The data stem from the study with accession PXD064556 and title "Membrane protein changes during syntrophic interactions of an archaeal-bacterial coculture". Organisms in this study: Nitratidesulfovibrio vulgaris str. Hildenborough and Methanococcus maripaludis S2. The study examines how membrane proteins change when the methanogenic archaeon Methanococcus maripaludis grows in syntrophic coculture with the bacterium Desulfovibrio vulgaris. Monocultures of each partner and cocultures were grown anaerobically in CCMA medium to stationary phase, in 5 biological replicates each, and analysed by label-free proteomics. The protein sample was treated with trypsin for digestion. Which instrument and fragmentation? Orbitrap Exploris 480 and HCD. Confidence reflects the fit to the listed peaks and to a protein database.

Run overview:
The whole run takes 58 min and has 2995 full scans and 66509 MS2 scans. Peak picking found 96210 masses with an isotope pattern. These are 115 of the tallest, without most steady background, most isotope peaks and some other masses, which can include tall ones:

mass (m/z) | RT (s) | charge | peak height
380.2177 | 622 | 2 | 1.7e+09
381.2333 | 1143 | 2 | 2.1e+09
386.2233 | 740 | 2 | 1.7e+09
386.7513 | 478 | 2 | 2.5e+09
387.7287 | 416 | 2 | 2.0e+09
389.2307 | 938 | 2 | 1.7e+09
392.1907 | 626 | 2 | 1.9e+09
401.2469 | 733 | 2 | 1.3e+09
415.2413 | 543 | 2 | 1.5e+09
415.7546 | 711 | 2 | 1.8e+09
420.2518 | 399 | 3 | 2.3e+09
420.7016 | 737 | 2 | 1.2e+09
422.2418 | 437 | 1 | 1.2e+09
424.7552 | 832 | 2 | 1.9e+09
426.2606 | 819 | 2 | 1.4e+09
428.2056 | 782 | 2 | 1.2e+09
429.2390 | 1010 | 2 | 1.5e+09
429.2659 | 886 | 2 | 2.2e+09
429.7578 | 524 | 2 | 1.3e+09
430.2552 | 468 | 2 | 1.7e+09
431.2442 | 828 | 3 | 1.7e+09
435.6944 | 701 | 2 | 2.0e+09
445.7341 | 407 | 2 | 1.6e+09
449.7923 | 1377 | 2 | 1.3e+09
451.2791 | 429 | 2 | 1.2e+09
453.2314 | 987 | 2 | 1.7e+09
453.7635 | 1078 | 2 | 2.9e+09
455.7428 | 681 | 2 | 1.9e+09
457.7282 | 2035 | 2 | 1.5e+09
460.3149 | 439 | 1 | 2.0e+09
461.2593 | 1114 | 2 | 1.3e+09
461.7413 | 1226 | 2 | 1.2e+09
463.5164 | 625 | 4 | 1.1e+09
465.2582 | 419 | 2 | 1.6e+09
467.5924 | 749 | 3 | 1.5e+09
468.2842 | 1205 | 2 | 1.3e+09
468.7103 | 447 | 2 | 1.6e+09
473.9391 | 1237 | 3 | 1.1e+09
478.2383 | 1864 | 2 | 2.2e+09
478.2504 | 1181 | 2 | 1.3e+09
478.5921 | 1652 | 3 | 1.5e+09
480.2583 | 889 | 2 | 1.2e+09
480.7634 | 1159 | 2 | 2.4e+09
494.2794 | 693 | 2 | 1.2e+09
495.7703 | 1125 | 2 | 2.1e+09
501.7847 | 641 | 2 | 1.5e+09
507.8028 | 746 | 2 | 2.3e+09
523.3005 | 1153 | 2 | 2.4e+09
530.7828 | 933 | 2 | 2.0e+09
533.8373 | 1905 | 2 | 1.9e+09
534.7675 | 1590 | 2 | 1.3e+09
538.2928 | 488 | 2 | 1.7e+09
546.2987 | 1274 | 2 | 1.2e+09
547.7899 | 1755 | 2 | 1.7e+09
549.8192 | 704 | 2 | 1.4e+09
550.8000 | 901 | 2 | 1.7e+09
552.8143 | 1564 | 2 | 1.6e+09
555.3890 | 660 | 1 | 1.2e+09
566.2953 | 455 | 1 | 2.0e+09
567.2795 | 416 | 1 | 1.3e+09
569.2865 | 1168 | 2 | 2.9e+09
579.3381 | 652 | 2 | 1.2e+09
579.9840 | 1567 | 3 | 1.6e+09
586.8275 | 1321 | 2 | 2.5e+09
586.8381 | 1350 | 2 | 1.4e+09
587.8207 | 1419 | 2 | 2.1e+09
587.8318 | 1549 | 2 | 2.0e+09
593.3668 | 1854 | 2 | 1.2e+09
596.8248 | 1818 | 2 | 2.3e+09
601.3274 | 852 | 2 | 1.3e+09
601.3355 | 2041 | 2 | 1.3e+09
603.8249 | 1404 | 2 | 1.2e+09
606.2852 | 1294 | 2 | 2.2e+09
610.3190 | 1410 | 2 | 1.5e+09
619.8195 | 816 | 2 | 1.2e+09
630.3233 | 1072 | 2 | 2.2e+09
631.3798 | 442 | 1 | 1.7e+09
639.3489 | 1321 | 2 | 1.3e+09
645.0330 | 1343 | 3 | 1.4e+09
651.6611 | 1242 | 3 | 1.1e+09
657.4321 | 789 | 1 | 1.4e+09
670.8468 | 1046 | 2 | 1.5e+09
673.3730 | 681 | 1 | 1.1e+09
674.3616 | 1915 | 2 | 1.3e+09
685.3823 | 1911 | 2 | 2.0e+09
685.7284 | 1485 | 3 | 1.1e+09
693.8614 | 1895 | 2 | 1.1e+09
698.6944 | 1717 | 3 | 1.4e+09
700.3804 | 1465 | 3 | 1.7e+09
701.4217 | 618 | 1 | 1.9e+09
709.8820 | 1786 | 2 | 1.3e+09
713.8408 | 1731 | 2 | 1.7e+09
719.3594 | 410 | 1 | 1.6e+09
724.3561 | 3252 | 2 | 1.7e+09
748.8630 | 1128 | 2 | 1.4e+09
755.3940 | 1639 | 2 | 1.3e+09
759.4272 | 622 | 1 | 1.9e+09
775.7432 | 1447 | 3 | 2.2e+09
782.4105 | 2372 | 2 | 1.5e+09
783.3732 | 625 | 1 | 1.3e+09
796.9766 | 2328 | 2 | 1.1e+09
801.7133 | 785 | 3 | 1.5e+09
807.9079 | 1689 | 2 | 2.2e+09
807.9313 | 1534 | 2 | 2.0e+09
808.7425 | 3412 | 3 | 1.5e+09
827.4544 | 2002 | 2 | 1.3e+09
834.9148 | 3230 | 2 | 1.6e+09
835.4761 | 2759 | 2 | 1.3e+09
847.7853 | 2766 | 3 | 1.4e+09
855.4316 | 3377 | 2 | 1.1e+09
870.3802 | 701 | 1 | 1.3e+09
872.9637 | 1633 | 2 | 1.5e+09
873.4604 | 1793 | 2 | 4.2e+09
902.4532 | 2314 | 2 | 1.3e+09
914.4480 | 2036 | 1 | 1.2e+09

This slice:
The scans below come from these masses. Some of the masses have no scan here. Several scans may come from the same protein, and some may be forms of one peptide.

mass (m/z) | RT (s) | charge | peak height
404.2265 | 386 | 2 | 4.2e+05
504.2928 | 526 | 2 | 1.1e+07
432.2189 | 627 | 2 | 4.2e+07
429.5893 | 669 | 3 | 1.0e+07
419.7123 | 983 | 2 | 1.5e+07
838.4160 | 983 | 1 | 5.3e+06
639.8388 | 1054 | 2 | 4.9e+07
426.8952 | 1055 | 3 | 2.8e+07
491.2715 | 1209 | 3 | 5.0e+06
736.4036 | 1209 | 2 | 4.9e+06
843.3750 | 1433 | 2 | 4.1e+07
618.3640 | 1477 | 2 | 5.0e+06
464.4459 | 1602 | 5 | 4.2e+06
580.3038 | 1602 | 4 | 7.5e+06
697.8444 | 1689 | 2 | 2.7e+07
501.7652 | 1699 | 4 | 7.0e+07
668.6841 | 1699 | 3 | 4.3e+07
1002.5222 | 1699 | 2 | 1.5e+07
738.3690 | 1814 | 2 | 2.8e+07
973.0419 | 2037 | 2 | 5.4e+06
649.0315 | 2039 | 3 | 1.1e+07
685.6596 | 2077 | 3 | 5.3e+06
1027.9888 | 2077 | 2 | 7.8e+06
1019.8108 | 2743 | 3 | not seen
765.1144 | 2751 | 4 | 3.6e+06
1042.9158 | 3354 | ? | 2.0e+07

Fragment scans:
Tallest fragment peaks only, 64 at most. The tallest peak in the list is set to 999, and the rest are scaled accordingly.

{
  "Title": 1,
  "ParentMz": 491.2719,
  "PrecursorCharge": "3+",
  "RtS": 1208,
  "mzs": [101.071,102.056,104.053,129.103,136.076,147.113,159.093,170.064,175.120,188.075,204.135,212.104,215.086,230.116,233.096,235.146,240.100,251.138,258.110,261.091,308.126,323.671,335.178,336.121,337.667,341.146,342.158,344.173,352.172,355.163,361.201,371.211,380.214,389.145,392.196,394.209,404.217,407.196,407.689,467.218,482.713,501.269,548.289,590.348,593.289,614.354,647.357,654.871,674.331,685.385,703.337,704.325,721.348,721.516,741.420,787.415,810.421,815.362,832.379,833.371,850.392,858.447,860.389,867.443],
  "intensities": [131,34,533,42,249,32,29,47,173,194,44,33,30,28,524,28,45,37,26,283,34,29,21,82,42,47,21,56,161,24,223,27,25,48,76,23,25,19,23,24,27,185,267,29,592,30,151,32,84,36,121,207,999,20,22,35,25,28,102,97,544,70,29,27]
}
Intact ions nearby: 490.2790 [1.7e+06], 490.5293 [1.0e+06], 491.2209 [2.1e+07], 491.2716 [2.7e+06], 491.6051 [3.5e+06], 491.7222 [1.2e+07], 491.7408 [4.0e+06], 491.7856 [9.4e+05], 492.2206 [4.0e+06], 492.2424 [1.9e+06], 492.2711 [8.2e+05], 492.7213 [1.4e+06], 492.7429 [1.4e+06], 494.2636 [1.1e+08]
Identified fragments:
- 147.113: y1+ +K
- 404.217: y4+ +AGE
- 501.269: y5+ +P
- 251.138: y5++
- 614.354: y6+ +L
- 685.385: y7+ +A
- 590.348: y11++
- 654.871: y12++ +E
- 674.331: b5+
- 337.667: b5++
- 787.415: b6+ +I
- 394.209: b6++
- 858.447: b7+ +A
- 129.103: y1-H2O+
- 101.071: immonium Q
- 102.056: immonium E
- 136.076: immonium Y
First choice: YERPQIALPAGEK (confidence 0.90)

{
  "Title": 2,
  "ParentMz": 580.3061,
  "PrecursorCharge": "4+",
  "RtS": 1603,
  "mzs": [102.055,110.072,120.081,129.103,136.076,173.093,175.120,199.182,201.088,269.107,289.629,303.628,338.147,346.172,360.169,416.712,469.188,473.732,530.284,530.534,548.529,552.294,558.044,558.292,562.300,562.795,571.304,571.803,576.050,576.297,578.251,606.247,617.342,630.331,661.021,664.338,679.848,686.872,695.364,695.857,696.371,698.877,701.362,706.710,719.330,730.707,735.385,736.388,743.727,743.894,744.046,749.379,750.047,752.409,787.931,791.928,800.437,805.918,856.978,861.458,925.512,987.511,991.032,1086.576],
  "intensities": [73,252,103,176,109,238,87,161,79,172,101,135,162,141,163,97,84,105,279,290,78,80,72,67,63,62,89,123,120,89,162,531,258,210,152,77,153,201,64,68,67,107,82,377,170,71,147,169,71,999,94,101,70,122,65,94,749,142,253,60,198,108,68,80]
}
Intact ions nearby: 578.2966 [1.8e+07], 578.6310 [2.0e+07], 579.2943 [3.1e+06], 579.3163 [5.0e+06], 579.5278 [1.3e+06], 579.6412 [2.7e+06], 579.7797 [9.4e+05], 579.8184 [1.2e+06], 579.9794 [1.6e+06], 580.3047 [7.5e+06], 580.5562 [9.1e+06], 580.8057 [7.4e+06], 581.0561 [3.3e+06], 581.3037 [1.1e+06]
Identified fragments:
- 630.331: y10++
- 686.872: y11++ +L
- 743.894: y12++ +N
- 800.437: y13++ +L
- 856.978: y14++ +I
- 925.512: y15++ +H
- 617.342: y15+++
- 991.032: y16++ +M
- 661.021: y16+++
- 706.710: y17+++ +H
- 530.284: y17++++
- 201.088: b2+ +AE
- 338.147: b3+ +H
- 469.188: b4+ +M
- 606.247: b5+ +H
- 303.628: b5++
- 719.330: b6+ +I
- 360.169: b6++
- 416.712: b7++ +L
- 473.732: b8++ +N
- 701.362: b11++ +LWR
- 129.103: y1-H2O+
- 735.385: y12-NH3++
- 791.928: y13-NH3++
- 173.093: a2+
- 578.251: a5+
- 576.050: precursor-NH3++++
- 269.107: internal-HM
- 571.304: internal-LWRD
- 102.055: immonium E
- 110.072: immonium H
- 530.534: y17++++ 13C
- 576.297: precursor-NH3++++ 13C
First choice: AEHMHILNLWRDEALREGK (confidence 0.99)

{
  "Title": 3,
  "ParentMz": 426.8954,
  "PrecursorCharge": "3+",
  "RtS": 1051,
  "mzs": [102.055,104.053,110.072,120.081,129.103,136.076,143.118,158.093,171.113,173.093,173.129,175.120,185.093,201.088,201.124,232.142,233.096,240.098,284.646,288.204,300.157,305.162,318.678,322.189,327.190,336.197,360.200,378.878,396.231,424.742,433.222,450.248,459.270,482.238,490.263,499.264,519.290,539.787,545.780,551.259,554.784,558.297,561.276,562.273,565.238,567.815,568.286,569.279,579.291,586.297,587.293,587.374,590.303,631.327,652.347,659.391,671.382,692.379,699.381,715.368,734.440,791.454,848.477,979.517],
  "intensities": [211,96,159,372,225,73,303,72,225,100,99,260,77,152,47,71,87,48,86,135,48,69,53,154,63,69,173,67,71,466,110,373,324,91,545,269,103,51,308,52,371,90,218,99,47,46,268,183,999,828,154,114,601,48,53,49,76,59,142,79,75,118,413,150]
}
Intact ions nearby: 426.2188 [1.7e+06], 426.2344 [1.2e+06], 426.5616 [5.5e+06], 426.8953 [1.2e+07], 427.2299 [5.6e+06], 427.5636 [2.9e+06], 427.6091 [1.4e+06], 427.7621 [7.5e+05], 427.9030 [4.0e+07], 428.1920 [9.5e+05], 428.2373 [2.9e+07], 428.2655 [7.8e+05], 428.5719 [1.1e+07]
Identified fragments:
- 175.120: y1+ +R
- 232.142: y2+ +G
- 360.200: y3+ +Q
- 459.270: y4+ +V
- 734.440: y6+ +FK
- 791.454: y7+ +G
- 396.231: y7++
- 848.477: y8+ +G
- 424.742: y8++
- 979.517: y9+ +M
- 490.263: y9++
- 554.784: y10++ +E
- 590.303: y11++ +A
- 171.113: b2+ +VA
- 300.157: b3+ +E
- 158.093: y1-NH3+
- 545.780: y10-H2O++
- 143.118: a2+
- 173.093: internal-AE-CO
- 201.088: internal-AE
- 102.055: immonium E
- 104.053: immonium M
- 120.081: immonium F
First choice: VAEMGGFKVQGR (confidence 0.99)

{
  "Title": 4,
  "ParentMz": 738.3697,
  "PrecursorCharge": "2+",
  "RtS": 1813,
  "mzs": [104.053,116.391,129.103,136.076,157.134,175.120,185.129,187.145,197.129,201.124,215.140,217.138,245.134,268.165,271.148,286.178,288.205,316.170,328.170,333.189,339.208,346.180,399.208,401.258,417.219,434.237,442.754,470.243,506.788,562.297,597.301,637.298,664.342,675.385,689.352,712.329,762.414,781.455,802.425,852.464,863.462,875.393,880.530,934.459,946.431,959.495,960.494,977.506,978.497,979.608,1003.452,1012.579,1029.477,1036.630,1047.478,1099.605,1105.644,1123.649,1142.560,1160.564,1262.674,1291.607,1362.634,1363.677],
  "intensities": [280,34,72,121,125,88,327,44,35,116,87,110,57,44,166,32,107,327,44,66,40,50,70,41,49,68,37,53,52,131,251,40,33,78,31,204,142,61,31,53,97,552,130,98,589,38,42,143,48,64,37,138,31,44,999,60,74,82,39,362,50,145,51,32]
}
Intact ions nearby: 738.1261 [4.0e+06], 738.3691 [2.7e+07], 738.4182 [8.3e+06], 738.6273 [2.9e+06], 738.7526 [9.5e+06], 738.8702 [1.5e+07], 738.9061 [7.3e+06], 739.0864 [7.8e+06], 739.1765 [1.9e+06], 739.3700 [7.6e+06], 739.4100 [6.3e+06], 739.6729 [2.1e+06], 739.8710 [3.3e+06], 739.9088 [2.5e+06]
Identified fragments:
- 175.120: y1+ +R
- 333.189: y3+ +SA
- 434.237: y4+ +T
- 597.301: y5+ +Y
- 712.329: y6+ +D
- 875.393: y7+ +Y
- 946.431: y8+ +A
- 1047.478: y9+ +T
- 1160.564: y10+ +L
- 1291.607: y11+ +M
- 1362.634: y12+ +A
- 185.129: b2+ +LA
- 316.170: b3+ +M
- 1029.477: y9-H2O+
- 1142.560: y10-H2O+
- 637.298: y11-H2O++
- 157.134: a2+
- 187.145: internal-LT-CO
- 197.129: internal-LT-H2O
- 215.140: internal-LT
- 217.138: internal-ML-CO
- 245.134: internal-ML
- 268.165: internal-LTA-H2O
- 286.178: internal-LTA
- 328.170: internal-MLT-H2O
- 346.180: internal-MLT
- 417.219: internal-AMLT
- 104.053: immonium M
- 136.076: immonium Y
First choice: LAMLTAYDYTSAR (confidence 0.99)
Likely interfering peptide: DILSRPVVVGSLNTSITQASR, charge 3, m/z 738.42; its peaks: y5+ 562.297, y6+ 675.385, y7+ 762.414, b7+ 781.455, y8+ 863.462, b8+ 880.530, y9+ 977.506, b11+ 1123.649

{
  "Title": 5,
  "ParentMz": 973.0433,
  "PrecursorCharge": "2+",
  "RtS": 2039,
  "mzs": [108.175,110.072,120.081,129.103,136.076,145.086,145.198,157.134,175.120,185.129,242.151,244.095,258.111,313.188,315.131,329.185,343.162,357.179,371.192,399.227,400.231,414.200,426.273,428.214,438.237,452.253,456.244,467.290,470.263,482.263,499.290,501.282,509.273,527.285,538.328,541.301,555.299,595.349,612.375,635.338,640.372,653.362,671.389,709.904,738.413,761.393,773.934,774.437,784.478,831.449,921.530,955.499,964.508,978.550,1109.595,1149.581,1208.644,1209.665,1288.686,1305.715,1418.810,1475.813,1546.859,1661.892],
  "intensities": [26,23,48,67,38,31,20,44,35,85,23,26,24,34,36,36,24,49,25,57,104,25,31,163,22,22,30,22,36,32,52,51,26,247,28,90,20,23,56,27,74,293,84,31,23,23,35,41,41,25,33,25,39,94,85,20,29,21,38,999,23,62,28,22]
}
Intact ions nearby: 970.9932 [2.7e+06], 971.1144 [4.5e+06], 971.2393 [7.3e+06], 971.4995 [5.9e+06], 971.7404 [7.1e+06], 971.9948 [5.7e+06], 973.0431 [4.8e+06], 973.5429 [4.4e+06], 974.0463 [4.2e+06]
Identified fragments:
- 175.120: y1+ +R
- 400.231: y3+ +PQ
- 501.282: y4+ +T
- 671.389: y6+ +GL
- 784.478: y7+ +L
- 921.530: y8+ +H
- 978.550: y9+ +G
- 1109.595: y10+ +M
- 555.299: y10++
- 1305.715: y12+ +PV
- 653.362: y12++
- 1418.810: y13+ +I
- 709.904: y13++
- 1475.813: y14+ +G
- 738.413: y14++
- 1546.859: y15+ +A
- 773.934: y15++
- 1661.892: y16+ +D
- 831.449: y16++
- 185.129: b2+ +AL
- 399.227: b4+ +VD
- 470.263: b5+ +A
- 527.285: b6+ +G
- 640.372: b7+ +I
- 1288.686: y12-NH3+
- 452.253: b5-H2O+
- 509.273: b6-H2O+
- 157.134: a2+
- 499.290: a6+
- 612.375: a7+
- 242.151: internal-AGI
- 244.095: internal-DAG
- 343.162: internal-VDAG
- 357.179: internal-DAGI
- 635.338: internal-PVMGHL
- 110.072: immonium H
- 774.437: y15++ 13C
First choice: ALVDAGIPVMGHLGLTPQR (confidence 0.99)

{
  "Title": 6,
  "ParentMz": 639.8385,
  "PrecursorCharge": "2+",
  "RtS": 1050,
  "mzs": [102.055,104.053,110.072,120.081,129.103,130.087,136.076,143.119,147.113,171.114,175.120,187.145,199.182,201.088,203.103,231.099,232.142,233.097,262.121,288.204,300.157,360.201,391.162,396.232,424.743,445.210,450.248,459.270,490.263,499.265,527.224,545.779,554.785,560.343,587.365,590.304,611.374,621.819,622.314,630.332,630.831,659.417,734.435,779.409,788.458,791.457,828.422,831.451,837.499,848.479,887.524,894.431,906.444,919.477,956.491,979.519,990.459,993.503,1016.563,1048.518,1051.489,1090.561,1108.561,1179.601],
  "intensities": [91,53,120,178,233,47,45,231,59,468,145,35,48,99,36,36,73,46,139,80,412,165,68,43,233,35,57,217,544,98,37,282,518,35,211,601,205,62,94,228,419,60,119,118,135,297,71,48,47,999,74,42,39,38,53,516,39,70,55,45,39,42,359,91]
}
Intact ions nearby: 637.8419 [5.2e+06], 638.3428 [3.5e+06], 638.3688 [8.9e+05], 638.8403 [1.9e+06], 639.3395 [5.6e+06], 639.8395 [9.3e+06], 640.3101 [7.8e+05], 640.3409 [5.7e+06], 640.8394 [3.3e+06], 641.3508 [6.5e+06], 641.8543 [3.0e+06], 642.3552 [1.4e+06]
Same neutral mass as scan 3, in a different charge state and at about the same time. Recurring here: scan 3's y7+, y7++, y8+, y8++, y9+, y9++, y10++ and y11++.
Identified fragments:
- 175.120: y1+ +R
- 232.142: y2+ +G
- 360.201: y3+ +Q
- 459.270: y4+ +V
- 587.365: y5+ +K
- 734.435: y6+ +F
- 791.457: y7+ +G
- 396.232: y7++
- 848.479: y8+ +G
- 424.743: y8++
- 979.519: y9+ +M
- 490.263: y9++
- 1108.561: y10+ +E
- 554.785: y10++
- 1179.601: y11+ +A
- 590.304: y11++
- 171.114: b2+ +VA
- 300.157: b3+ +E
- 919.477: b9+
- 831.451: y8-NH3+
- 1090.561: y10-H2O+
- 545.779: y10-H2O++
- 143.119: a2+
- 630.831: precursor-H2O++
- 201.088: internal-AE
- 102.055: immonium E
- 104.053: immonium M
- 120.081: immonium F
First choice: VAEMGGFKVQGR (confidence 0.99)
Likely interfering peptide: FNEVEVDGKLK, charge 2, m/z 639.34; its peaks: y1+ 147.113, b2+ 262.121, b3+ 391.162, y5+ 560.343, y6+ 659.417, y7+ 788.458, y8+ 887.524, y9+ 1016.563

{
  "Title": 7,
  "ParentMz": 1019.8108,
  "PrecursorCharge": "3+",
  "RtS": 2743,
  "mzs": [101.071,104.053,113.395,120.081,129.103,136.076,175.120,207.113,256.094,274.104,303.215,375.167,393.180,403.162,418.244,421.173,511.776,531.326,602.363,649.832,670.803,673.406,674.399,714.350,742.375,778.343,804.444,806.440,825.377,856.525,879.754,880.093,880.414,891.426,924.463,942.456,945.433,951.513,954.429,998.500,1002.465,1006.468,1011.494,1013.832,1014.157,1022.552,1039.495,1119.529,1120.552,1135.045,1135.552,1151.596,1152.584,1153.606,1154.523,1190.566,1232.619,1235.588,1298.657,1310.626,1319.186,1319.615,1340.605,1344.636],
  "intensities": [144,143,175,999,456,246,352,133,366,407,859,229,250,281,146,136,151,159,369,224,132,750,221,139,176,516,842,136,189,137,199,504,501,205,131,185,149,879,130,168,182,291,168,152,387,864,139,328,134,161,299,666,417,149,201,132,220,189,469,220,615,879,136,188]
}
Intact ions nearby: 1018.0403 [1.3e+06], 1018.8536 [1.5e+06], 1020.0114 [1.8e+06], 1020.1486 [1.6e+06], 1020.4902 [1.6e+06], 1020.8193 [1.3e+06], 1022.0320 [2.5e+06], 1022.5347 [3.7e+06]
Identified fragments:
- 175.120: y1+ +R
- 303.215: y2+ +K
- 418.244: y3+ +D
- 531.326: y4+ +L
- 602.363: y5+ +A
- 673.406: y6+ +A
- 804.444: y7+ +M
- 951.513: y8+ +F
- 1022.552: y9+ +A
- 511.776: y9++
- 1151.596: y10+ +E
- 1298.657: y11+ +F
- 649.832: y11++
- 742.375: y13++ +GQ
- 942.456: y17++
- 1135.045: y20++ +HTF
- 274.104: b3+ +EGS
- 421.173: b4+ +F
- 1344.636: b13+
- 1190.566: y21-H2O++
- 1310.626: y24-NH3++
- 256.094: b3-H2O+
- 403.162: b4-H2O+
- 393.180: a4+
- 101.071: immonium Q
- 104.053: immonium M
- 120.081: immonium F
- 1135.552: y20++ 13C
First choice: EGSFPAAEHTFGIDDGQFEAFMAALDKR (confidence 0.99)

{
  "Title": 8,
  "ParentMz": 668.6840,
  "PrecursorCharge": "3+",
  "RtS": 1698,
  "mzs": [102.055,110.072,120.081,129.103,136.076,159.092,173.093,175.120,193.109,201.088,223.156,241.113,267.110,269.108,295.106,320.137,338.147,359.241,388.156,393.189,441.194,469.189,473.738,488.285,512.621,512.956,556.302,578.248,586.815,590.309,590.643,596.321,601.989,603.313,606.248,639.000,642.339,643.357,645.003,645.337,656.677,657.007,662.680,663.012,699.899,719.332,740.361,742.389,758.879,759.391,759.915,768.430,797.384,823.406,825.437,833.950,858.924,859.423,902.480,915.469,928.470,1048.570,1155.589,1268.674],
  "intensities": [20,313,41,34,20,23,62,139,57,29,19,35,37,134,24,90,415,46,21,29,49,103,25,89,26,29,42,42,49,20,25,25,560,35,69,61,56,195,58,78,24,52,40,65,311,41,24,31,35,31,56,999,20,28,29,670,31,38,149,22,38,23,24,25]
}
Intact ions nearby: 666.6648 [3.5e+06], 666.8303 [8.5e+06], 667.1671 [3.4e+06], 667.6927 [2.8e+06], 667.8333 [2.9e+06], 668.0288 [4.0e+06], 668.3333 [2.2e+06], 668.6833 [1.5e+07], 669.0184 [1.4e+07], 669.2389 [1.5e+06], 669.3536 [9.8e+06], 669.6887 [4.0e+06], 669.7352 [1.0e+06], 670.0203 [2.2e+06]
Against scan 2, the neutral mass is about 314.17 Da lighter. Recurring here: scan 2's b2+, b3+, b4+, b5+, b6+ and b8++. Moved by the same mass, divided by the ion's charge: scan 2's y12++ to 586.815 (y9++ here), y13++ to 643.357 (y10++ here), y14++ to 699.899 (y11++ here), y15++ to 768.430 (y12++ here), y16++ to 833.950 (y13++ here).
Identified fragments:
- 175.120: y1+ +R
- 359.241: y3+ +AL
- 488.285: y4+ +E
- 603.313: y5+ +D
- 586.815: y9++
- 643.357: y10++ +L
- 699.899: y11++ +I
- 768.430: y12++ +H
- 833.950: y13++ +M
- 556.302: y13+++
- 902.480: y14++ +H
- 601.989: y14+++
- 645.003: y15+++ +E
- 201.088: b2+ +AE
- 338.147: b3+ +H
- 469.189: b4+ +M
- 606.248: b5+ +H
- 719.332: b6+ +I
- 473.738: b8++ +LN
- 758.879: b12++
- 823.406: b13++ +E
- 858.924: b14++ +A
- 915.469: b15++ +L
- 742.389: y6-NH3+
- 928.470: y7-NH3+
- 1155.589: y9-NH3+
- 1268.674: y10-NH3+
- 759.915: y12-NH3++
- 825.437: y13-NH3++
- 320.137: b3-H2O+
- 173.093: a2+
- 441.194: a4+
- 662.680: precursor-H2O+++
- 663.012: precursor-NH3+++
- 241.113: internal-HM-CO
- 267.110: internal-EH
- 269.108: internal-HM
- 102.055: immonium E
- 110.072: immonium H
- 159.092: immonium W
- 645.337: y15+++ 13C
- 859.423: b14++ 13C
First choice: AEHMHILNLWRDEALR (confidence 0.99)

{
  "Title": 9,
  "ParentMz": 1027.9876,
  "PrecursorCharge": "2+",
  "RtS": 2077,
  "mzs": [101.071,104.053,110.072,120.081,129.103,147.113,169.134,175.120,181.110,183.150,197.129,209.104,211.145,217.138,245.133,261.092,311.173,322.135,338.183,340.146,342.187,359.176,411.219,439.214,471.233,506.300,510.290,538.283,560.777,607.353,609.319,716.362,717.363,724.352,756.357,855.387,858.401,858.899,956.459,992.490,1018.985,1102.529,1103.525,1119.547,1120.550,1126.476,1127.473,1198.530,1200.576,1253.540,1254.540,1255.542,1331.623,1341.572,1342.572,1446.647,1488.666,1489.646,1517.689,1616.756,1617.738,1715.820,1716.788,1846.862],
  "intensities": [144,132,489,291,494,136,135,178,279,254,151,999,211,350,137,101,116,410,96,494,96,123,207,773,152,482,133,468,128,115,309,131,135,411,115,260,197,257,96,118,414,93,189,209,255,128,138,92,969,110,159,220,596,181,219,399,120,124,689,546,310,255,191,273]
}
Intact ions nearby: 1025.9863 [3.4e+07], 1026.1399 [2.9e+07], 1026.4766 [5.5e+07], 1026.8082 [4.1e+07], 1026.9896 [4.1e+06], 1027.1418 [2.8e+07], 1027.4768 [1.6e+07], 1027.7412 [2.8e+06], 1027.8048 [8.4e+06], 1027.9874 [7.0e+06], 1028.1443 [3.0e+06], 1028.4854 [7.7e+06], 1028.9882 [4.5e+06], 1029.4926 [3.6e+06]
Identified fragments:
- 175.120: y1+ +R
- 956.459: y8+
- 1103.525: y9+ +F
- 1200.576: y10+ +P
- 1331.623: y11+ +M
- 1446.647: y12+ +D
- 1517.689: y13+ +A
- 1616.756: y14+ +V
- 1715.820: y15+ +V
- 1846.862: y16+ +M
- 209.104: b2+ +HA
- 340.146: b3+ +M
- 439.214: b4+ +V
- 538.283: b5+ +V
- 609.319: b6+ +A
- 724.352: b7+ +D
- 855.387: b8+ +M
- 322.135: b3-H2O+
- 181.110: a2+
- 411.219: a4+
- 510.290: a5+
- 1018.985: precursor-H2O++
- 104.053: immonium M
- 110.072: immonium H
- 120.081: immonium F
First choice: HAMVVADMPFMTYETGVR (confidence 0.99)

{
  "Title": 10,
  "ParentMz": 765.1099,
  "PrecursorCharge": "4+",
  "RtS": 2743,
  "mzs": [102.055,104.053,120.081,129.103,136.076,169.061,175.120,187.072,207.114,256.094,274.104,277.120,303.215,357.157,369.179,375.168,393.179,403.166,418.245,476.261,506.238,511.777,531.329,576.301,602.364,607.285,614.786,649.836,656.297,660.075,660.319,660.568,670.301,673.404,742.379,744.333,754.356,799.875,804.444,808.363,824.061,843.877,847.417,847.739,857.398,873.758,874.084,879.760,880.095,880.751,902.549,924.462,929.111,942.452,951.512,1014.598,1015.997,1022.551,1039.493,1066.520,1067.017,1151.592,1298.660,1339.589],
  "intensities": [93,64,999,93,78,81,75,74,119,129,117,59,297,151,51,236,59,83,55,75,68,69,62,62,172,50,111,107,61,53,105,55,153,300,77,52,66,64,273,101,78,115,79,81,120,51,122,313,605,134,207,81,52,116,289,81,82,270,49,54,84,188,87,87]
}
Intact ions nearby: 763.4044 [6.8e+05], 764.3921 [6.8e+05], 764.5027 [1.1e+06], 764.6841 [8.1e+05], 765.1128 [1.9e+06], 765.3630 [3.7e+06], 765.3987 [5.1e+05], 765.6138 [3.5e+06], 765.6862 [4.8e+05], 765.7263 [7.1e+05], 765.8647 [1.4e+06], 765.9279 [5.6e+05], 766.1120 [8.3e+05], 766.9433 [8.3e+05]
The same neutral mass as scan 7, in a different charge state and at about the same time. Shared peaks include scan 7's y8+, y9+, y9++, y10+, y11+, y11++, y13++ and y17++.
Identified fragments:
- 175.120: y1+ +R
- 303.215: y2+ +K
- 418.245: y3+ +D
- 531.329: y4+ +L
- 602.364: y5+ +A
- 673.404: y6+ +A
- 804.444: y7+ +M
- 951.512: y8+ +F
- 476.261: y8++
- 1022.551: y9+ +A
- 511.777: y9++
- 1151.592: y10+ +E
- 576.301: y10++
- 1298.660: y11+ +F
- 649.836: y11++
- 742.379: y13++ +GQ
- 857.398: y15++ +DD
- 942.452: y17++ +GI
- 1015.997: y18++ +F
- 1066.520: y19++ +T
- 847.417: y23+++
- 879.760: y24+++ +P
- 187.072: b2+ +EG
- 274.104: b3+ +S
- 169.061: b2-H2O+
- 256.094: b3-H2O+
- 403.166: b4-H2O+
- 102.055: a1+
- 277.120: internal-FE
- 369.179: internal-PAAE
- 506.238: internal-PAAEH
- 607.285: internal-PAAEHT
- 104.053: immonium M
- 120.081: immonium F
- 880.095: y24+++ 13C
- 1067.017: y19++ 13C
First choice: EGSFPAAEHTFGIDDGQFEAFMAALDKR (confidence 0.99)

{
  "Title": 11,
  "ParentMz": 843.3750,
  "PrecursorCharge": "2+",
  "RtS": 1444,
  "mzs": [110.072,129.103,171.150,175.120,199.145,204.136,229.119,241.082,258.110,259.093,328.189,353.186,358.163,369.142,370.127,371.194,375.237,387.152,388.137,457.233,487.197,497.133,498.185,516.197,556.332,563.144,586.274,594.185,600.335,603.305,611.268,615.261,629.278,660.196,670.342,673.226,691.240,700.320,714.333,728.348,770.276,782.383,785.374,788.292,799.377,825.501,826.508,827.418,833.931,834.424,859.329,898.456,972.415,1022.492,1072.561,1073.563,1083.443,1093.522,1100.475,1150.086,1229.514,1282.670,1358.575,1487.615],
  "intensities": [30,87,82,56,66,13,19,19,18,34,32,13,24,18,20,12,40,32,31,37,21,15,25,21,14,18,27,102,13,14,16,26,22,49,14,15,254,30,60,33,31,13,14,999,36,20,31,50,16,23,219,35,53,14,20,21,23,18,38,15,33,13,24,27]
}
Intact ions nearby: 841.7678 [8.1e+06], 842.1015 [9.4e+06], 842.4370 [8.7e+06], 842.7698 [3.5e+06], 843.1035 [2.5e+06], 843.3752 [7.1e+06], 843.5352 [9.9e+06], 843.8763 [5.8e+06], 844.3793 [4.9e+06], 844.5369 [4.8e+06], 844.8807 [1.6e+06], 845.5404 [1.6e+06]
Identified fragments: no assignments
First choice: not identified

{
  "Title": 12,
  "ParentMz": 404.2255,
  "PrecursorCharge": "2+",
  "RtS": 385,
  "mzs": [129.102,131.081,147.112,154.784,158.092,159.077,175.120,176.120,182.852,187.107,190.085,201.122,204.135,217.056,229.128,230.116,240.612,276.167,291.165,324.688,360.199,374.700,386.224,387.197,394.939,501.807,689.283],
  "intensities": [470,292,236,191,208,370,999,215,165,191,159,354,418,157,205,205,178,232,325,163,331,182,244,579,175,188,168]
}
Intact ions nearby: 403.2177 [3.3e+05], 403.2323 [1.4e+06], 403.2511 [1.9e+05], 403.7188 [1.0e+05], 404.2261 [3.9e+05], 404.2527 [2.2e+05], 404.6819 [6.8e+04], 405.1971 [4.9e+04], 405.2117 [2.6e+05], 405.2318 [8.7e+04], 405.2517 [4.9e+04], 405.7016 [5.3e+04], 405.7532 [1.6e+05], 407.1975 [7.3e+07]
Identified fragments: no assignments
First choice: no confident match

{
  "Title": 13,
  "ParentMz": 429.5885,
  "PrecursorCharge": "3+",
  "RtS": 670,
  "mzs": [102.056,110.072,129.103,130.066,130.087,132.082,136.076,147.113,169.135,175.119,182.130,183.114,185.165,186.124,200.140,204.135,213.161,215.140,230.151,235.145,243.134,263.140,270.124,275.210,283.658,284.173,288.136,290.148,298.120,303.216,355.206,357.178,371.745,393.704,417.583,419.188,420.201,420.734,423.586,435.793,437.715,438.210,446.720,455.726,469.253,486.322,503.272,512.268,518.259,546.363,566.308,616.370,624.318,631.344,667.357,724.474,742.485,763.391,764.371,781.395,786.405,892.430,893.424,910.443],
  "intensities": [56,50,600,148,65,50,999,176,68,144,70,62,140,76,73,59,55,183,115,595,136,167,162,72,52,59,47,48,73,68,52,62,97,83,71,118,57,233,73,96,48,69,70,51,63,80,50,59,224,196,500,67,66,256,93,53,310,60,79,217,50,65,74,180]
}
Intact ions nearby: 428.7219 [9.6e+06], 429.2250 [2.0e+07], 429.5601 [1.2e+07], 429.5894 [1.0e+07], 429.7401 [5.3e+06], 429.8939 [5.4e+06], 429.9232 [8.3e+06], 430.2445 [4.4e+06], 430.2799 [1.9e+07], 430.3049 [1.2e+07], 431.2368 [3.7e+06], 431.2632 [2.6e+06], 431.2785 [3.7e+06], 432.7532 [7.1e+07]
Identified fragments: no assignments
First choice: unassigned

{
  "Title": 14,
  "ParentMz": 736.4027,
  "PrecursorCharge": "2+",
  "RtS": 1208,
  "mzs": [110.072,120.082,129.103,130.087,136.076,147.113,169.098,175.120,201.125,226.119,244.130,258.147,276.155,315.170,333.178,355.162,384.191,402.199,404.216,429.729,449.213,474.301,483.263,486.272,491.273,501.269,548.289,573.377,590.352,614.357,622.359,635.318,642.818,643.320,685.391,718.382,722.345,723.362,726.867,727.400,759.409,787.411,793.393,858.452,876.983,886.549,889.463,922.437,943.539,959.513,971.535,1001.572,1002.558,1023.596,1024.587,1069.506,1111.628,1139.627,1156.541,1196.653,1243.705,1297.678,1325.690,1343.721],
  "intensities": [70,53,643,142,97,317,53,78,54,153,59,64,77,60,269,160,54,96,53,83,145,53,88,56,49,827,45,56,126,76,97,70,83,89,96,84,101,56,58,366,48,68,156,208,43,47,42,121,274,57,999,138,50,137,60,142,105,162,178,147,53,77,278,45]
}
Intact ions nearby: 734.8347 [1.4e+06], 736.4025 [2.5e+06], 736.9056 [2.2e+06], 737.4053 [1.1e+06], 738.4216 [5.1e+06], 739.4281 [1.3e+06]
Same neutral mass as scan 1, in a different charge state and at about the same time. Shared peaks include that scan's b6+, b7+, y1+, y4+, y5+, y6+, y7+ and y11++.
Identified fragments:
- 147.113: y1+ +K
- 276.155: y2+ +E
- 333.178: y3+ +G
- 404.216: y4+ +A
- 501.269: y5+ +P
- 614.357: y6+ +L
- 685.391: y7+ +A
- 1023.596: y10+ +PQI
- 590.352: y11++ +R
- 449.213: b3+ +YER
- 787.411: b6+ +PQI
- 858.452: b7+ +A
- 429.729: b7++
- 971.535: b8+ +L
- 486.272: b8++
- 1139.627: b10+ +PA
- 1196.653: b11+ +G
- 1325.690: b12+ +E
- 129.103: y1-H2O+
- 130.087: y1-NH3+
- 258.147: y2-H2O+
- 315.170: y3-H2O+
- 483.263: y5-H2O+
- 943.539: a8+
- 1111.628: a10+
- 727.400: precursor-H2O++
- 169.098: internal-PA
- 226.119: internal-PQ
- 355.162: internal-PAGE
- 136.076: immonium Y
First choice: YERPQIALPAGEK (confidence 0.99)

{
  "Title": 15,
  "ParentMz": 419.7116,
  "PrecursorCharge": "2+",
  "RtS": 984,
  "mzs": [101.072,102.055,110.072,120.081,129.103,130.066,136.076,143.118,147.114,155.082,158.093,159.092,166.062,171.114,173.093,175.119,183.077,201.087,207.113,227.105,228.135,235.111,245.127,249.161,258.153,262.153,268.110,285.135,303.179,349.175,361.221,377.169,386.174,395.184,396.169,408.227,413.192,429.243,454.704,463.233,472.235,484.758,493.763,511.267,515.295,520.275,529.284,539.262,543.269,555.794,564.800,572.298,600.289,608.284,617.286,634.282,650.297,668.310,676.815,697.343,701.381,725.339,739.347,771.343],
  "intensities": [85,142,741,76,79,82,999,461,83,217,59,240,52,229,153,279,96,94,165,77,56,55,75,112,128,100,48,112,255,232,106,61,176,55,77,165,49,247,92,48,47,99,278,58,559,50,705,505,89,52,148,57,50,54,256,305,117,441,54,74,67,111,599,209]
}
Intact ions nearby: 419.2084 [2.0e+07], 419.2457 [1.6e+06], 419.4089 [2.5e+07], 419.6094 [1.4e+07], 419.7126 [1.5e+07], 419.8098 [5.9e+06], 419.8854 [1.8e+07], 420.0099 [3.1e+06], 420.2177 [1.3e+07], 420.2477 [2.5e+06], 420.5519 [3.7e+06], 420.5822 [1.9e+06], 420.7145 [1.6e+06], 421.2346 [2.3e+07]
Against scan 6, the neutral mass is about 440.25 Da lighter. Recurring here: scan 6's b2+. Moved by the same mass: scan 6's y5+ to 147.114 (y1+ here), y8+ to 408.227 (y4+ here), y9+ to 539.262 (y5+ here), y10+ to 668.310 (y6+ here), y11+ to 739.347 (y7+ here).
Identified fragments:
- 147.114: y1+ +K
- 408.227: y4+ +GGF
- 539.262: y5+ +M
- 668.310: y6+ +E
- 739.347: y7+ +A
- 171.114: b2+ +VA
- 129.103: y1-H2O+
- 650.297: y6-H2O+
- 413.192: b4-H2O+
- 143.118: a2+
- 102.055: immonium E
- 120.081: immonium F
First choice: VAEMGGFK (confidence 0.99)

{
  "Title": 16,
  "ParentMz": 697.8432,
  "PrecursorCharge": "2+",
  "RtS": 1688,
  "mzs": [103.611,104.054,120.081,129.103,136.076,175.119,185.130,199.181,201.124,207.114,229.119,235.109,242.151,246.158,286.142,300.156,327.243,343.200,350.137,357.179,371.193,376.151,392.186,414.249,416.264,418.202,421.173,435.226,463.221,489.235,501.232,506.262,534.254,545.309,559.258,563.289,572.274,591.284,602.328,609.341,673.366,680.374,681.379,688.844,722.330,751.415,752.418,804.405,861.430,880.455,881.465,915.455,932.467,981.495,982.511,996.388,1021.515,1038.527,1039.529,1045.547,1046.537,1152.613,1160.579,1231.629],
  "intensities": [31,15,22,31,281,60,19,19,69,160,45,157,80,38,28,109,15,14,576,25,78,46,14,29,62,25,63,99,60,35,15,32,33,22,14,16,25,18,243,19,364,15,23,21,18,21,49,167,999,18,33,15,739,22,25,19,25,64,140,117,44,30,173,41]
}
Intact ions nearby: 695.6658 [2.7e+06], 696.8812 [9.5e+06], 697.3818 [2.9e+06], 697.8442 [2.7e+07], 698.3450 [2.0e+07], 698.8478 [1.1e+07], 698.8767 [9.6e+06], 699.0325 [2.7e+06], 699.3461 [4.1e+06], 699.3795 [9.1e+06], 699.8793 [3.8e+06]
Identified fragments:
- 175.119: y1+ +R
- 246.158: y2+ +A
- 416.264: y4+ +AV
- 545.309: y5+ +E
- 602.328: y6+ +G
- 673.366: y7+ +A
- 804.405: y8+ +M
- 861.430: y9+ +G
- 932.467: y10+ +A
- 1045.547: y11+ +L
- 1160.579: y12+ +D
- 1231.629: y13+ +A
- 235.109: b2+ +YA
- 350.137: b3+ +D
- 463.221: b4+ +L
- 534.254: b5+ +A
- 591.284: b6+ +G
- 722.330: b7+ +M
- 572.274: y12-NH3++
- 207.114: a2+
- 435.226: a4+
- 506.262: a5+
- 563.289: a6+
- 688.844: precursor-H2O++
- 185.130: internal-LA
- 201.124: internal-DL-CO
- 229.119: internal-DL
- 242.151: internal-LAG
- 300.156: internal-ADL
- 357.179: internal-DLAG
- 371.193: internal-ADLA
- 104.054: immonium M
- 136.076: immonium Y
First choice: YADLAGMAGEAVAR (confidence 0.99)

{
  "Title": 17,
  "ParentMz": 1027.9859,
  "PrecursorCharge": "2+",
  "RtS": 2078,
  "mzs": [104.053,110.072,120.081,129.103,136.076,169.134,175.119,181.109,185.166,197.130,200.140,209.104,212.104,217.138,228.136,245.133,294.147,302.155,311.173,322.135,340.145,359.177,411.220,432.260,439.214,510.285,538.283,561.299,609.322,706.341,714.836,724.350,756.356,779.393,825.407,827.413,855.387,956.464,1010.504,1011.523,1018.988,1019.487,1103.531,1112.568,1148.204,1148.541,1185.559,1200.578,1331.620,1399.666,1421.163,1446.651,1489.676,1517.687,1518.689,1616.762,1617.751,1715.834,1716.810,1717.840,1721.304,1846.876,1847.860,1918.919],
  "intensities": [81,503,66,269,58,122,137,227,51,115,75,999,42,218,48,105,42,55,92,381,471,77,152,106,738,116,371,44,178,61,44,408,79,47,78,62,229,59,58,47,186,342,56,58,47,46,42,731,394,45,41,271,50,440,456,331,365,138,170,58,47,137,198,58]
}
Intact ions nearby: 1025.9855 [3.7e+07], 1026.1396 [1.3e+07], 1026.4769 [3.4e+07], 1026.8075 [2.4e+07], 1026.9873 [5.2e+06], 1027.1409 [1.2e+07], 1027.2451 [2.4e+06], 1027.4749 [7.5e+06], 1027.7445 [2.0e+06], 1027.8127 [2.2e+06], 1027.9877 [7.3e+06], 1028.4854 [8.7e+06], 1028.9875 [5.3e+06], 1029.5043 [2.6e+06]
The same precursor as scan 9 and at about the same time. Shared peaks include scan 9's y8+, y9+, y10+, y12+, y13+, y14+, y15+ and y16+.
Identified fragments:
- 175.119: y1+ +R
- 432.260: y4+ +TGV
- 561.299: y5+ +E
- 825.407: y7+ +TY
- 956.464: y8+ +M
- 1103.531: y9+ +F
- 1200.578: y10+ +P
- 1446.651: y12+ +DM
- 1517.687: y13+ +A
- 1616.762: y14+ +V
- 1715.834: y15+ +V
- 1846.876: y16+ +M
- 209.104: b2+ +HA
- 340.145: b3+ +M
- 439.214: b4+ +V
- 538.283: b5+ +V
- 609.322: b6+ +A
- 724.350: b7+ +D
- 855.387: b8+ +M
- 1331.620: b12+
- 714.836: y12-H2O++
- 322.135: b3-H2O+
- 706.341: b7-H2O+
- 181.109: a2+
- 411.220: a4+
- 510.285: a5+
- 1018.988: precursor-H2O++
- 1019.487: precursor-NH3++
- 302.155: internal-AMV
- 104.053: immonium M
- 110.072: immonium H
- 120.081: immonium F
- 136.076: immonium Y
- 1518.689: y13+ 13C
- 1617.751: y14+ 13C
First choice: HAMVVADMPFMTYETGVR (confidence 0.99)

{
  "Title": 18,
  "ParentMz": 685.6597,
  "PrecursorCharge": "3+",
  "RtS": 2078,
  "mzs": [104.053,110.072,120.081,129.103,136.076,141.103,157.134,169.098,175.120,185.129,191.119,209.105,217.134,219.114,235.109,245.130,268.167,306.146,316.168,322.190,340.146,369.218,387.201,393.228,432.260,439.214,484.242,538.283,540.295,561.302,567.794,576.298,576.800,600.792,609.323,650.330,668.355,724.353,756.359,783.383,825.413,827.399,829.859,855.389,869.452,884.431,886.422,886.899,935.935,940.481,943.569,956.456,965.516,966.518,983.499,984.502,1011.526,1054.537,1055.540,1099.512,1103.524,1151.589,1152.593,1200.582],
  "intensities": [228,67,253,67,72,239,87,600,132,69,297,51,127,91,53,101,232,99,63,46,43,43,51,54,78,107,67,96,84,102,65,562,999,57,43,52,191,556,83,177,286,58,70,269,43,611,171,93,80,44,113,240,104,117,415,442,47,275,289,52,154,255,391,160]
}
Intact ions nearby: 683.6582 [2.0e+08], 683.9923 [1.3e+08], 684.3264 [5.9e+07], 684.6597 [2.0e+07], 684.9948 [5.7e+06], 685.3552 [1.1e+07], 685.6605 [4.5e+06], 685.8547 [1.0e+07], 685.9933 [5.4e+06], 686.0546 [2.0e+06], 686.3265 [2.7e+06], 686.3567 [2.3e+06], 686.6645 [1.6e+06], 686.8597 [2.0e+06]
The same neutral mass as scan 17, in a different charge state and at about the same time. Recurring here: that scan's b8+, y1+, y4+, y5+, y7+, y8+, y9+ and y10+.
Identified fragments:
- 175.120: y1+ +R
- 432.260: y4+ +TGV
- 561.302: y5+ +E
- 825.413: y7+ +TY
- 956.456: y8+ +M
- 1103.524: y9+ +F
- 1200.582: y10+ +P
- 600.792: y10++
- 209.105: b2+ +HA
- 340.146: b3+ +M
- 439.214: b4+ +V
- 538.283: b5+ +V
- 609.323: b6+ +A
- 724.353: b7+ +D
- 855.389: b8+ +M
- 1099.512: b10+ +PF
- 827.399: a8+
- 104.053: immonium M
- 110.072: immonium H
- 120.081: immonium F
- 136.076: immonium Y
First choice: HAMVVADMPFMTYETGVR (confidence 0.99)
Likely interfering peptide: AFPAVTDQFAFR, charge 2, m/z 685.35; its peaks: b2+ 219.114, b3+ 316.168, y2+ 322.190, y3+ 393.228, y4+ 540.295, y5+ 668.355, y6+ 783.383, y7+ 884.431, y8+ 983.499, y9+ 1054.537, y10+ 1151.589

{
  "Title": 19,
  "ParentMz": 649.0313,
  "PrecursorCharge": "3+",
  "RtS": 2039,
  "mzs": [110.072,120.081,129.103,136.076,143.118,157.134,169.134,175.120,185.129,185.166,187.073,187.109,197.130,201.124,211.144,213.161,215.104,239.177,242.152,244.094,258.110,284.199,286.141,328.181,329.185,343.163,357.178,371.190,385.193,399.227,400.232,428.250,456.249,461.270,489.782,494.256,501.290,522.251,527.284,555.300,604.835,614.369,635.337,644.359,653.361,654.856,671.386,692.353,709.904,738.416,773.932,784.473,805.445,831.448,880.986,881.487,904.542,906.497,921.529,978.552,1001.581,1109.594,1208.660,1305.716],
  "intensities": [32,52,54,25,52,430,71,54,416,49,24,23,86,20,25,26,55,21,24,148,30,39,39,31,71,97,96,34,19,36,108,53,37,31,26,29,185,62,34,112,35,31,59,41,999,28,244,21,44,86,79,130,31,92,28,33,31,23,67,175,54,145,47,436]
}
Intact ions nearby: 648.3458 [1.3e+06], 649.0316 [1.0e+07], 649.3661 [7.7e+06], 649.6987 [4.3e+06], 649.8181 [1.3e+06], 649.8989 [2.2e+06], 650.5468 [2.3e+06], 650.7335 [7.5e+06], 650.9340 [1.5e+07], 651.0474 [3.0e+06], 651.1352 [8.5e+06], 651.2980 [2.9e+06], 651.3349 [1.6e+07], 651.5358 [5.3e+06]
Same neutral mass as scan 5, in a different charge state and at about the same time. The peaks in common include scan 5's y10+, y10++, y12+, y12++, y13++, y14++, y15++ and y16++.
Identified fragments:
- 175.120: y1+ +R
- 400.232: y3+ +PQ
- 614.369: y5+ +LT
- 671.386: y6+ +G
- 784.473: y7+ +L
- 921.529: y8+ +H
- 461.270: y8++
- 978.552: y9+ +G
- 489.782: y9++
- 1109.594: y10+ +M
- 555.300: y10++
- 1208.660: y11+ +V
- 604.835: y11++
- 1305.716: y12+ +P
- 653.361: y12++
- 709.904: y13++ +I
- 738.416: y14++ +G
- 773.932: y15++ +A
- 831.448: y16++ +D
- 880.986: y17++ +V
- 185.129: b2+ +AL
- 284.199: b3+ +V
- 399.227: b4+ +D
- 527.284: b6+ +AG
- 644.359: y12-H2O++
- 157.134: a2+
- 169.134: internal-PV-CO
- 185.166: internal-LV-CO
- 187.073: internal-DA
- 187.109: internal-VD-CO
- 197.130: internal-PV
- 211.144: internal-IP
- 213.161: internal-LV
- 215.104: internal-VD
- 242.152: internal-AGI
- 244.094: internal-DAG
- 286.141: internal-VDA
- 343.163: internal-VDAG
- 357.178: internal-DAGI
- 385.193: internal-PVMG
- 522.251: internal-PVMGH
- 635.337: internal-PVMGHL
- 110.072: immonium H
- 881.487: y17++ 13C
First choice: ALVDAGIPVMGHLGLTPQR (confidence 0.99)

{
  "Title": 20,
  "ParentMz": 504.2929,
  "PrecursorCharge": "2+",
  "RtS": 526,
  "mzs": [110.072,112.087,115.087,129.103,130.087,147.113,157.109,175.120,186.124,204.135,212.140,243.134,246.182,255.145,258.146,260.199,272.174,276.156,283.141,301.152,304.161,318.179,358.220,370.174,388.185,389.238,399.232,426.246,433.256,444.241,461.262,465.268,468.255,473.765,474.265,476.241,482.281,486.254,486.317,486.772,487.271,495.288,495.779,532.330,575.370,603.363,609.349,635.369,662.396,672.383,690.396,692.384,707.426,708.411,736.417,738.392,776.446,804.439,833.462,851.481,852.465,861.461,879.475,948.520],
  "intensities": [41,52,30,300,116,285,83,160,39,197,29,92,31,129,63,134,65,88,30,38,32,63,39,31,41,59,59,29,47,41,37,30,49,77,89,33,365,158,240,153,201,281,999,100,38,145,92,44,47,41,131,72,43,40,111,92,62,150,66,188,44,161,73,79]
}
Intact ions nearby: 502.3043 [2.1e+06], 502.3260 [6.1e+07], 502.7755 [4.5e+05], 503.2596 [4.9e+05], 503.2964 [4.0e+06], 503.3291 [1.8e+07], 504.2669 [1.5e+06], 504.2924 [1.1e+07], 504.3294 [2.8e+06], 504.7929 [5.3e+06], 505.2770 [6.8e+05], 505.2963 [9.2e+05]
Identified fragments:
- 147.113: y1+ +K
- 204.135: y2+ +G
- 318.179: y3+ +N
- 433.256: b3+ +RLY
- 532.330: b4+ +V
- 603.363: b5+ +A
- 690.396: b6+ +S
- 804.439: b7+ +N
- 861.461: b8+ +G
- 129.103: y1-H2O+
- 130.087: y1-NH3+
- 186.124: y2-H2O+
- 301.152: y3-NH3+
- 388.185: y4-NH3+
- 833.462: y8-H2O+
- 672.383: b6-H2O+
- 575.370: a5+
- 662.396: a6+
- 776.446: a7+
- 258.146: internal-VAS
- 112.087: immonium R-NH3
First choice: RLYVASNGK (confidence 0.90)
Likely interfering peptide: RIEVHTPR, charge 2, m/z 504.29; its peaks: y1+ 175.120, y2+ 272.174, y5+ 609.349, b5+ 635.369, b6+ 736.417, y6+ 738.392, y7+ 851.481

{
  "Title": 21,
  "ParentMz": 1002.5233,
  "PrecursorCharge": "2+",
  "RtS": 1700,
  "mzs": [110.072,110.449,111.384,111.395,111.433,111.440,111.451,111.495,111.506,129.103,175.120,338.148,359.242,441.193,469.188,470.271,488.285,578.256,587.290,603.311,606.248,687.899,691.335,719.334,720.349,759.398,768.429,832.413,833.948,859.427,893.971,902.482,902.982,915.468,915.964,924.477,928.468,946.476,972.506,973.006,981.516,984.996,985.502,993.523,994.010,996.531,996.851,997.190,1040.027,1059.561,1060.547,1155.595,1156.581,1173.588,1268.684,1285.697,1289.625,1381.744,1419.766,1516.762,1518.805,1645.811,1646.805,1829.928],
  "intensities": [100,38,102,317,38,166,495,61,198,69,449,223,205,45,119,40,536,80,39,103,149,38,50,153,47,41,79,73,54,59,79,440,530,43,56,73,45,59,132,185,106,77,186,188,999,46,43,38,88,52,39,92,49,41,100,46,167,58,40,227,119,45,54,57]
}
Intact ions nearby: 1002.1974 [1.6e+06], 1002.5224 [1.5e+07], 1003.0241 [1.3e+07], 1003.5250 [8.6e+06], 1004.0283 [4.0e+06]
Same neutral mass as scan 8, at another charge and at about the same time. The peaks in common include that scan's b15++, y1+, y3+, y4+, y5+, y12++, y13++ and y14++.
Identified fragments:
- 175.120: y1+ +R
- 359.242: y3+ +AL
- 488.285: y4+ +E
- 603.311: y5+ +D
- 1285.697: y10+
- 768.429: y12++ +HI
- 833.948: y13++ +M
- 902.482: y14++ +H
- 338.148: b3+ +AEH
- 469.188: b4+ +M
- 606.248: b5+ +H
- 719.334: b6+ +I
- 832.413: b7+ +L
- 1059.561: b9+ +NL
- 1516.762: b12+ +WRD
- 1645.811: b13+ +E
- 1829.928: b15+ +AL
- 915.468: b15++
- 470.271: y4-H2O+
- 928.468: y7-NH3+
- 1155.595: y9-NH3+
- 1268.684: y10-NH3+
- 1381.744: y11-NH3+
- 1518.805: y12-NH3+
- 893.971: y14-NH3++
- 441.193: a4+
- 578.256: a5+
- 691.335: a6+
- 993.523: precursor-H2O++
- 994.010: precursor-NH3++
- 110.072: immonium H
- 902.982: y14++ 13C
- 915.964: b15++ 13C
- 1646.805: b13+ 13C
First choice: AEHMHILNLWRDEALR (confidence 0.99)

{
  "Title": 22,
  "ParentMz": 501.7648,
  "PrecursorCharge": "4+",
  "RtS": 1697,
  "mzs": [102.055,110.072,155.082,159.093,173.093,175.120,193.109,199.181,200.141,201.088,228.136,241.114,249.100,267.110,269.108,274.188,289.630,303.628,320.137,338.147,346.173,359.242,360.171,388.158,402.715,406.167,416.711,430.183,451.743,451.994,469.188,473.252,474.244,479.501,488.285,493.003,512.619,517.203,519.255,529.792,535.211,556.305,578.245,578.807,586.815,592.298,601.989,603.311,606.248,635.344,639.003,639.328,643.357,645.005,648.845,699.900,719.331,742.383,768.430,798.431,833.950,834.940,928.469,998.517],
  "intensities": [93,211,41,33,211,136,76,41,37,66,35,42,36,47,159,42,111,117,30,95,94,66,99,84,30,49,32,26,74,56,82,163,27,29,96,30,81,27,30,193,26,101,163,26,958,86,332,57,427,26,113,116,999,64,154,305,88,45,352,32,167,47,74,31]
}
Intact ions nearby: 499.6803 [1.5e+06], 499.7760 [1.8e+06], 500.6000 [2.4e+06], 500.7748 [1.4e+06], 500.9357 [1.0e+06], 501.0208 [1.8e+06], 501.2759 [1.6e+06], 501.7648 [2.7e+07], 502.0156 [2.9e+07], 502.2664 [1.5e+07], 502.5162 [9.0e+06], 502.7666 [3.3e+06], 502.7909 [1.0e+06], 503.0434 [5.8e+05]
The same neutral mass as scan 8, at another charge and at about the same time. Shared peaks include scan 8's y9++, y10++, y11++, y12++, y13++, y13+++, y14+++ and y15+++.
Identified fragments:
- 175.120: y1+ +R
- 359.242: y3+ +AL
- 488.285: y4+ +E
- 603.311: y5+ +D
- 473.252: y7++ +WR
- 529.792: y8++ +L
- 586.815: y9++ +N
- 643.357: y10++ +L
- 699.900: y11++ +I
- 768.430: y12++ +H
- 512.619: y12+++
- 833.950: y13++ +M
- 556.305: y13+++
- 601.989: y14+++ +H
- 451.743: y14++++
- 645.005: y15+++ +E
- 201.088: b2+ +AE
- 338.147: b3+ +H
- 469.188: b4+ +M
- 606.248: b5+ +H
- 303.628: b5++
- 719.331: b6+ +I
- 360.171: b6++
- 416.711: b7++ +L
- 742.383: y6-NH3+
- 928.469: y7-NH3+
- 320.137: b3-H2O+
- 173.093: a2+
- 200.141: internal-LN-CO
- 228.136: internal-LN
- 241.114: internal-HM-CO
- 249.100: internal-EH-H2O
- 267.110: internal-EH
- 269.108: internal-HM
- 406.167: internal-HMH
- 519.255: internal-HMHI
- 535.211: internal-EHMH
- 102.055: immonium E
- 110.072: immonium H
- 159.093: immonium W
- 451.994: y14++++ 13C
First choice: AEHMHILNLWRDEALR (confidence 0.99)

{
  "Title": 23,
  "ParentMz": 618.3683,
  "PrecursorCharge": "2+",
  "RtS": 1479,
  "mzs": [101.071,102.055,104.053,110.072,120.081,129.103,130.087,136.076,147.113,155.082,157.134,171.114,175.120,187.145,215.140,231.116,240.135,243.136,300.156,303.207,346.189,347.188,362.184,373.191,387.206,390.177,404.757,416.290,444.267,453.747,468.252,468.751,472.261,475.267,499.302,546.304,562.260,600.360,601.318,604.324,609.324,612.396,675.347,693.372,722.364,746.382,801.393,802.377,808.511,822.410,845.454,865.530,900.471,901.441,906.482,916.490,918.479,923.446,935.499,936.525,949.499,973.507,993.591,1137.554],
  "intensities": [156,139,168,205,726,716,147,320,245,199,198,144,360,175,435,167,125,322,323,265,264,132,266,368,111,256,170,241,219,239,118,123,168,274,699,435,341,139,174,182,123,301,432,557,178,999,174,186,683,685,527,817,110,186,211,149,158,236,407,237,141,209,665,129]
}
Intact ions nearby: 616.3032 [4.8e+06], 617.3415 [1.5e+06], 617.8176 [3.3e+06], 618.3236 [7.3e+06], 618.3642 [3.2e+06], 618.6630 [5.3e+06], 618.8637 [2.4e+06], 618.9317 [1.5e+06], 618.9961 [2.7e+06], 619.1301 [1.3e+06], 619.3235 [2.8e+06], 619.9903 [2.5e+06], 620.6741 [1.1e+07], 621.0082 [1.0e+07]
Identified fragments:
- 175.120: y1+ +R
- 499.302: y4+ +PQV
- 808.511: y7+ +PVL
- 404.757: y7++
- 865.530: y8+ +G
- 993.591: y10+ +GA
- 243.136: b2+ +LE
- 300.156: b3+ +G
- 215.140: a2+
- 101.071: immonium Q
- 102.055: immonium E
First choice: LEGAGPVLPQVR (confidence 0.90)
Likely interfering peptide: QKQYEAAVLEFAGDRK, charge 3, m/z 618.33; its peaks: y1+ 147.113, y4+ 475.267, y5+ 546.304, y6+ 693.372, y7+ 822.410, b8+ 918.479, y8+ 935.499

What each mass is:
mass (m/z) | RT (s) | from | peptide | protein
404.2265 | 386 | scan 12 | no label | -
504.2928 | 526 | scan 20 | RLYVASNGK | Cytochrome c family protein (Q72CJ5)
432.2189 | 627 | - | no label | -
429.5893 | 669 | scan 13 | no label | -
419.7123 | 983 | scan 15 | VAEMGGFK | panB
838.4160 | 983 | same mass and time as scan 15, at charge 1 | VAEMGGFK | panB
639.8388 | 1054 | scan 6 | VAEMGGFKVQGR | panB
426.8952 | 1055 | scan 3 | VAEMGGFKVQGR | panB
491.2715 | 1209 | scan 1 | YERPQIALPAGEK | Cytochrome c family protein (Q72CJ5)
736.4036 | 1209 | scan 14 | YERPQIALPAGEK | Cytochrome c family protein (Q72CJ5)
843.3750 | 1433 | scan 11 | no label | -
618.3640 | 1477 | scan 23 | LEGAGPVLPQVR | panB
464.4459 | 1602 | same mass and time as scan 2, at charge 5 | AEHMHILNLWRDEALREGK | Cytochrome c family protein (Q72CJ5)
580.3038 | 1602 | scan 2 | AEHMHILNLWRDEALREGK | Cytochrome c family protein (Q72CJ5)
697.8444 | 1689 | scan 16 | YADLAGMAGEAVAR | panB
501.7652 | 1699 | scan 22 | AEHMHILNLWRDEALR | Cytochrome c family protein (Q72CJ5)
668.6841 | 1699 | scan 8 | AEHMHILNLWRDEALR | Cytochrome c family protein (Q72CJ5)
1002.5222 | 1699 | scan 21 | AEHMHILNLWRDEALR | Cytochrome c family protein (Q72CJ5)
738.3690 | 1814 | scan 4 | LAMLTAYDYTSAR | panB
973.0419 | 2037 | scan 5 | ALVDAGIPVMGHLGLTPQR | panB
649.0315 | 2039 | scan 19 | ALVDAGIPVMGHLGLTPQR | panB
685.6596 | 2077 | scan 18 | HAMVVADMPFMTYETGVR | panB
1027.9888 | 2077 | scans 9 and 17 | HAMVVADMPFMTYETGVR | panB
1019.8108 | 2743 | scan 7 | EGSFPAAEHTFGIDDGQFEAFMAALDKR | panB
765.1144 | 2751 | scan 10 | EGSFPAAEHTFGIDDGQFEAFMAALDKR | panB
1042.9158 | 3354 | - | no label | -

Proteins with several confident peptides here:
- Scans 1, 2, 8, 14, 20, 21 and 22: 4 peptides of Cytochrome c family protein (DVU_1288, Q72CJ5, Nitratidesulfovibrio vulgaris). These scans cover residues 31-43 and 54-81 of its 126 residues.
- Scans 3, 4, 5, 6, 7, 9, 10, 15, 16, 17, 18, 19 and 23: 8 peptides of 3-methyl-2-oxobutanoate hydroxymethyltransferase (panB, Q729A6, Nitratidesulfovibrio vulgaris). These scans cover residues 35-47, 94-111, 131-173, 251-264 and 271-298 of its 307 residues.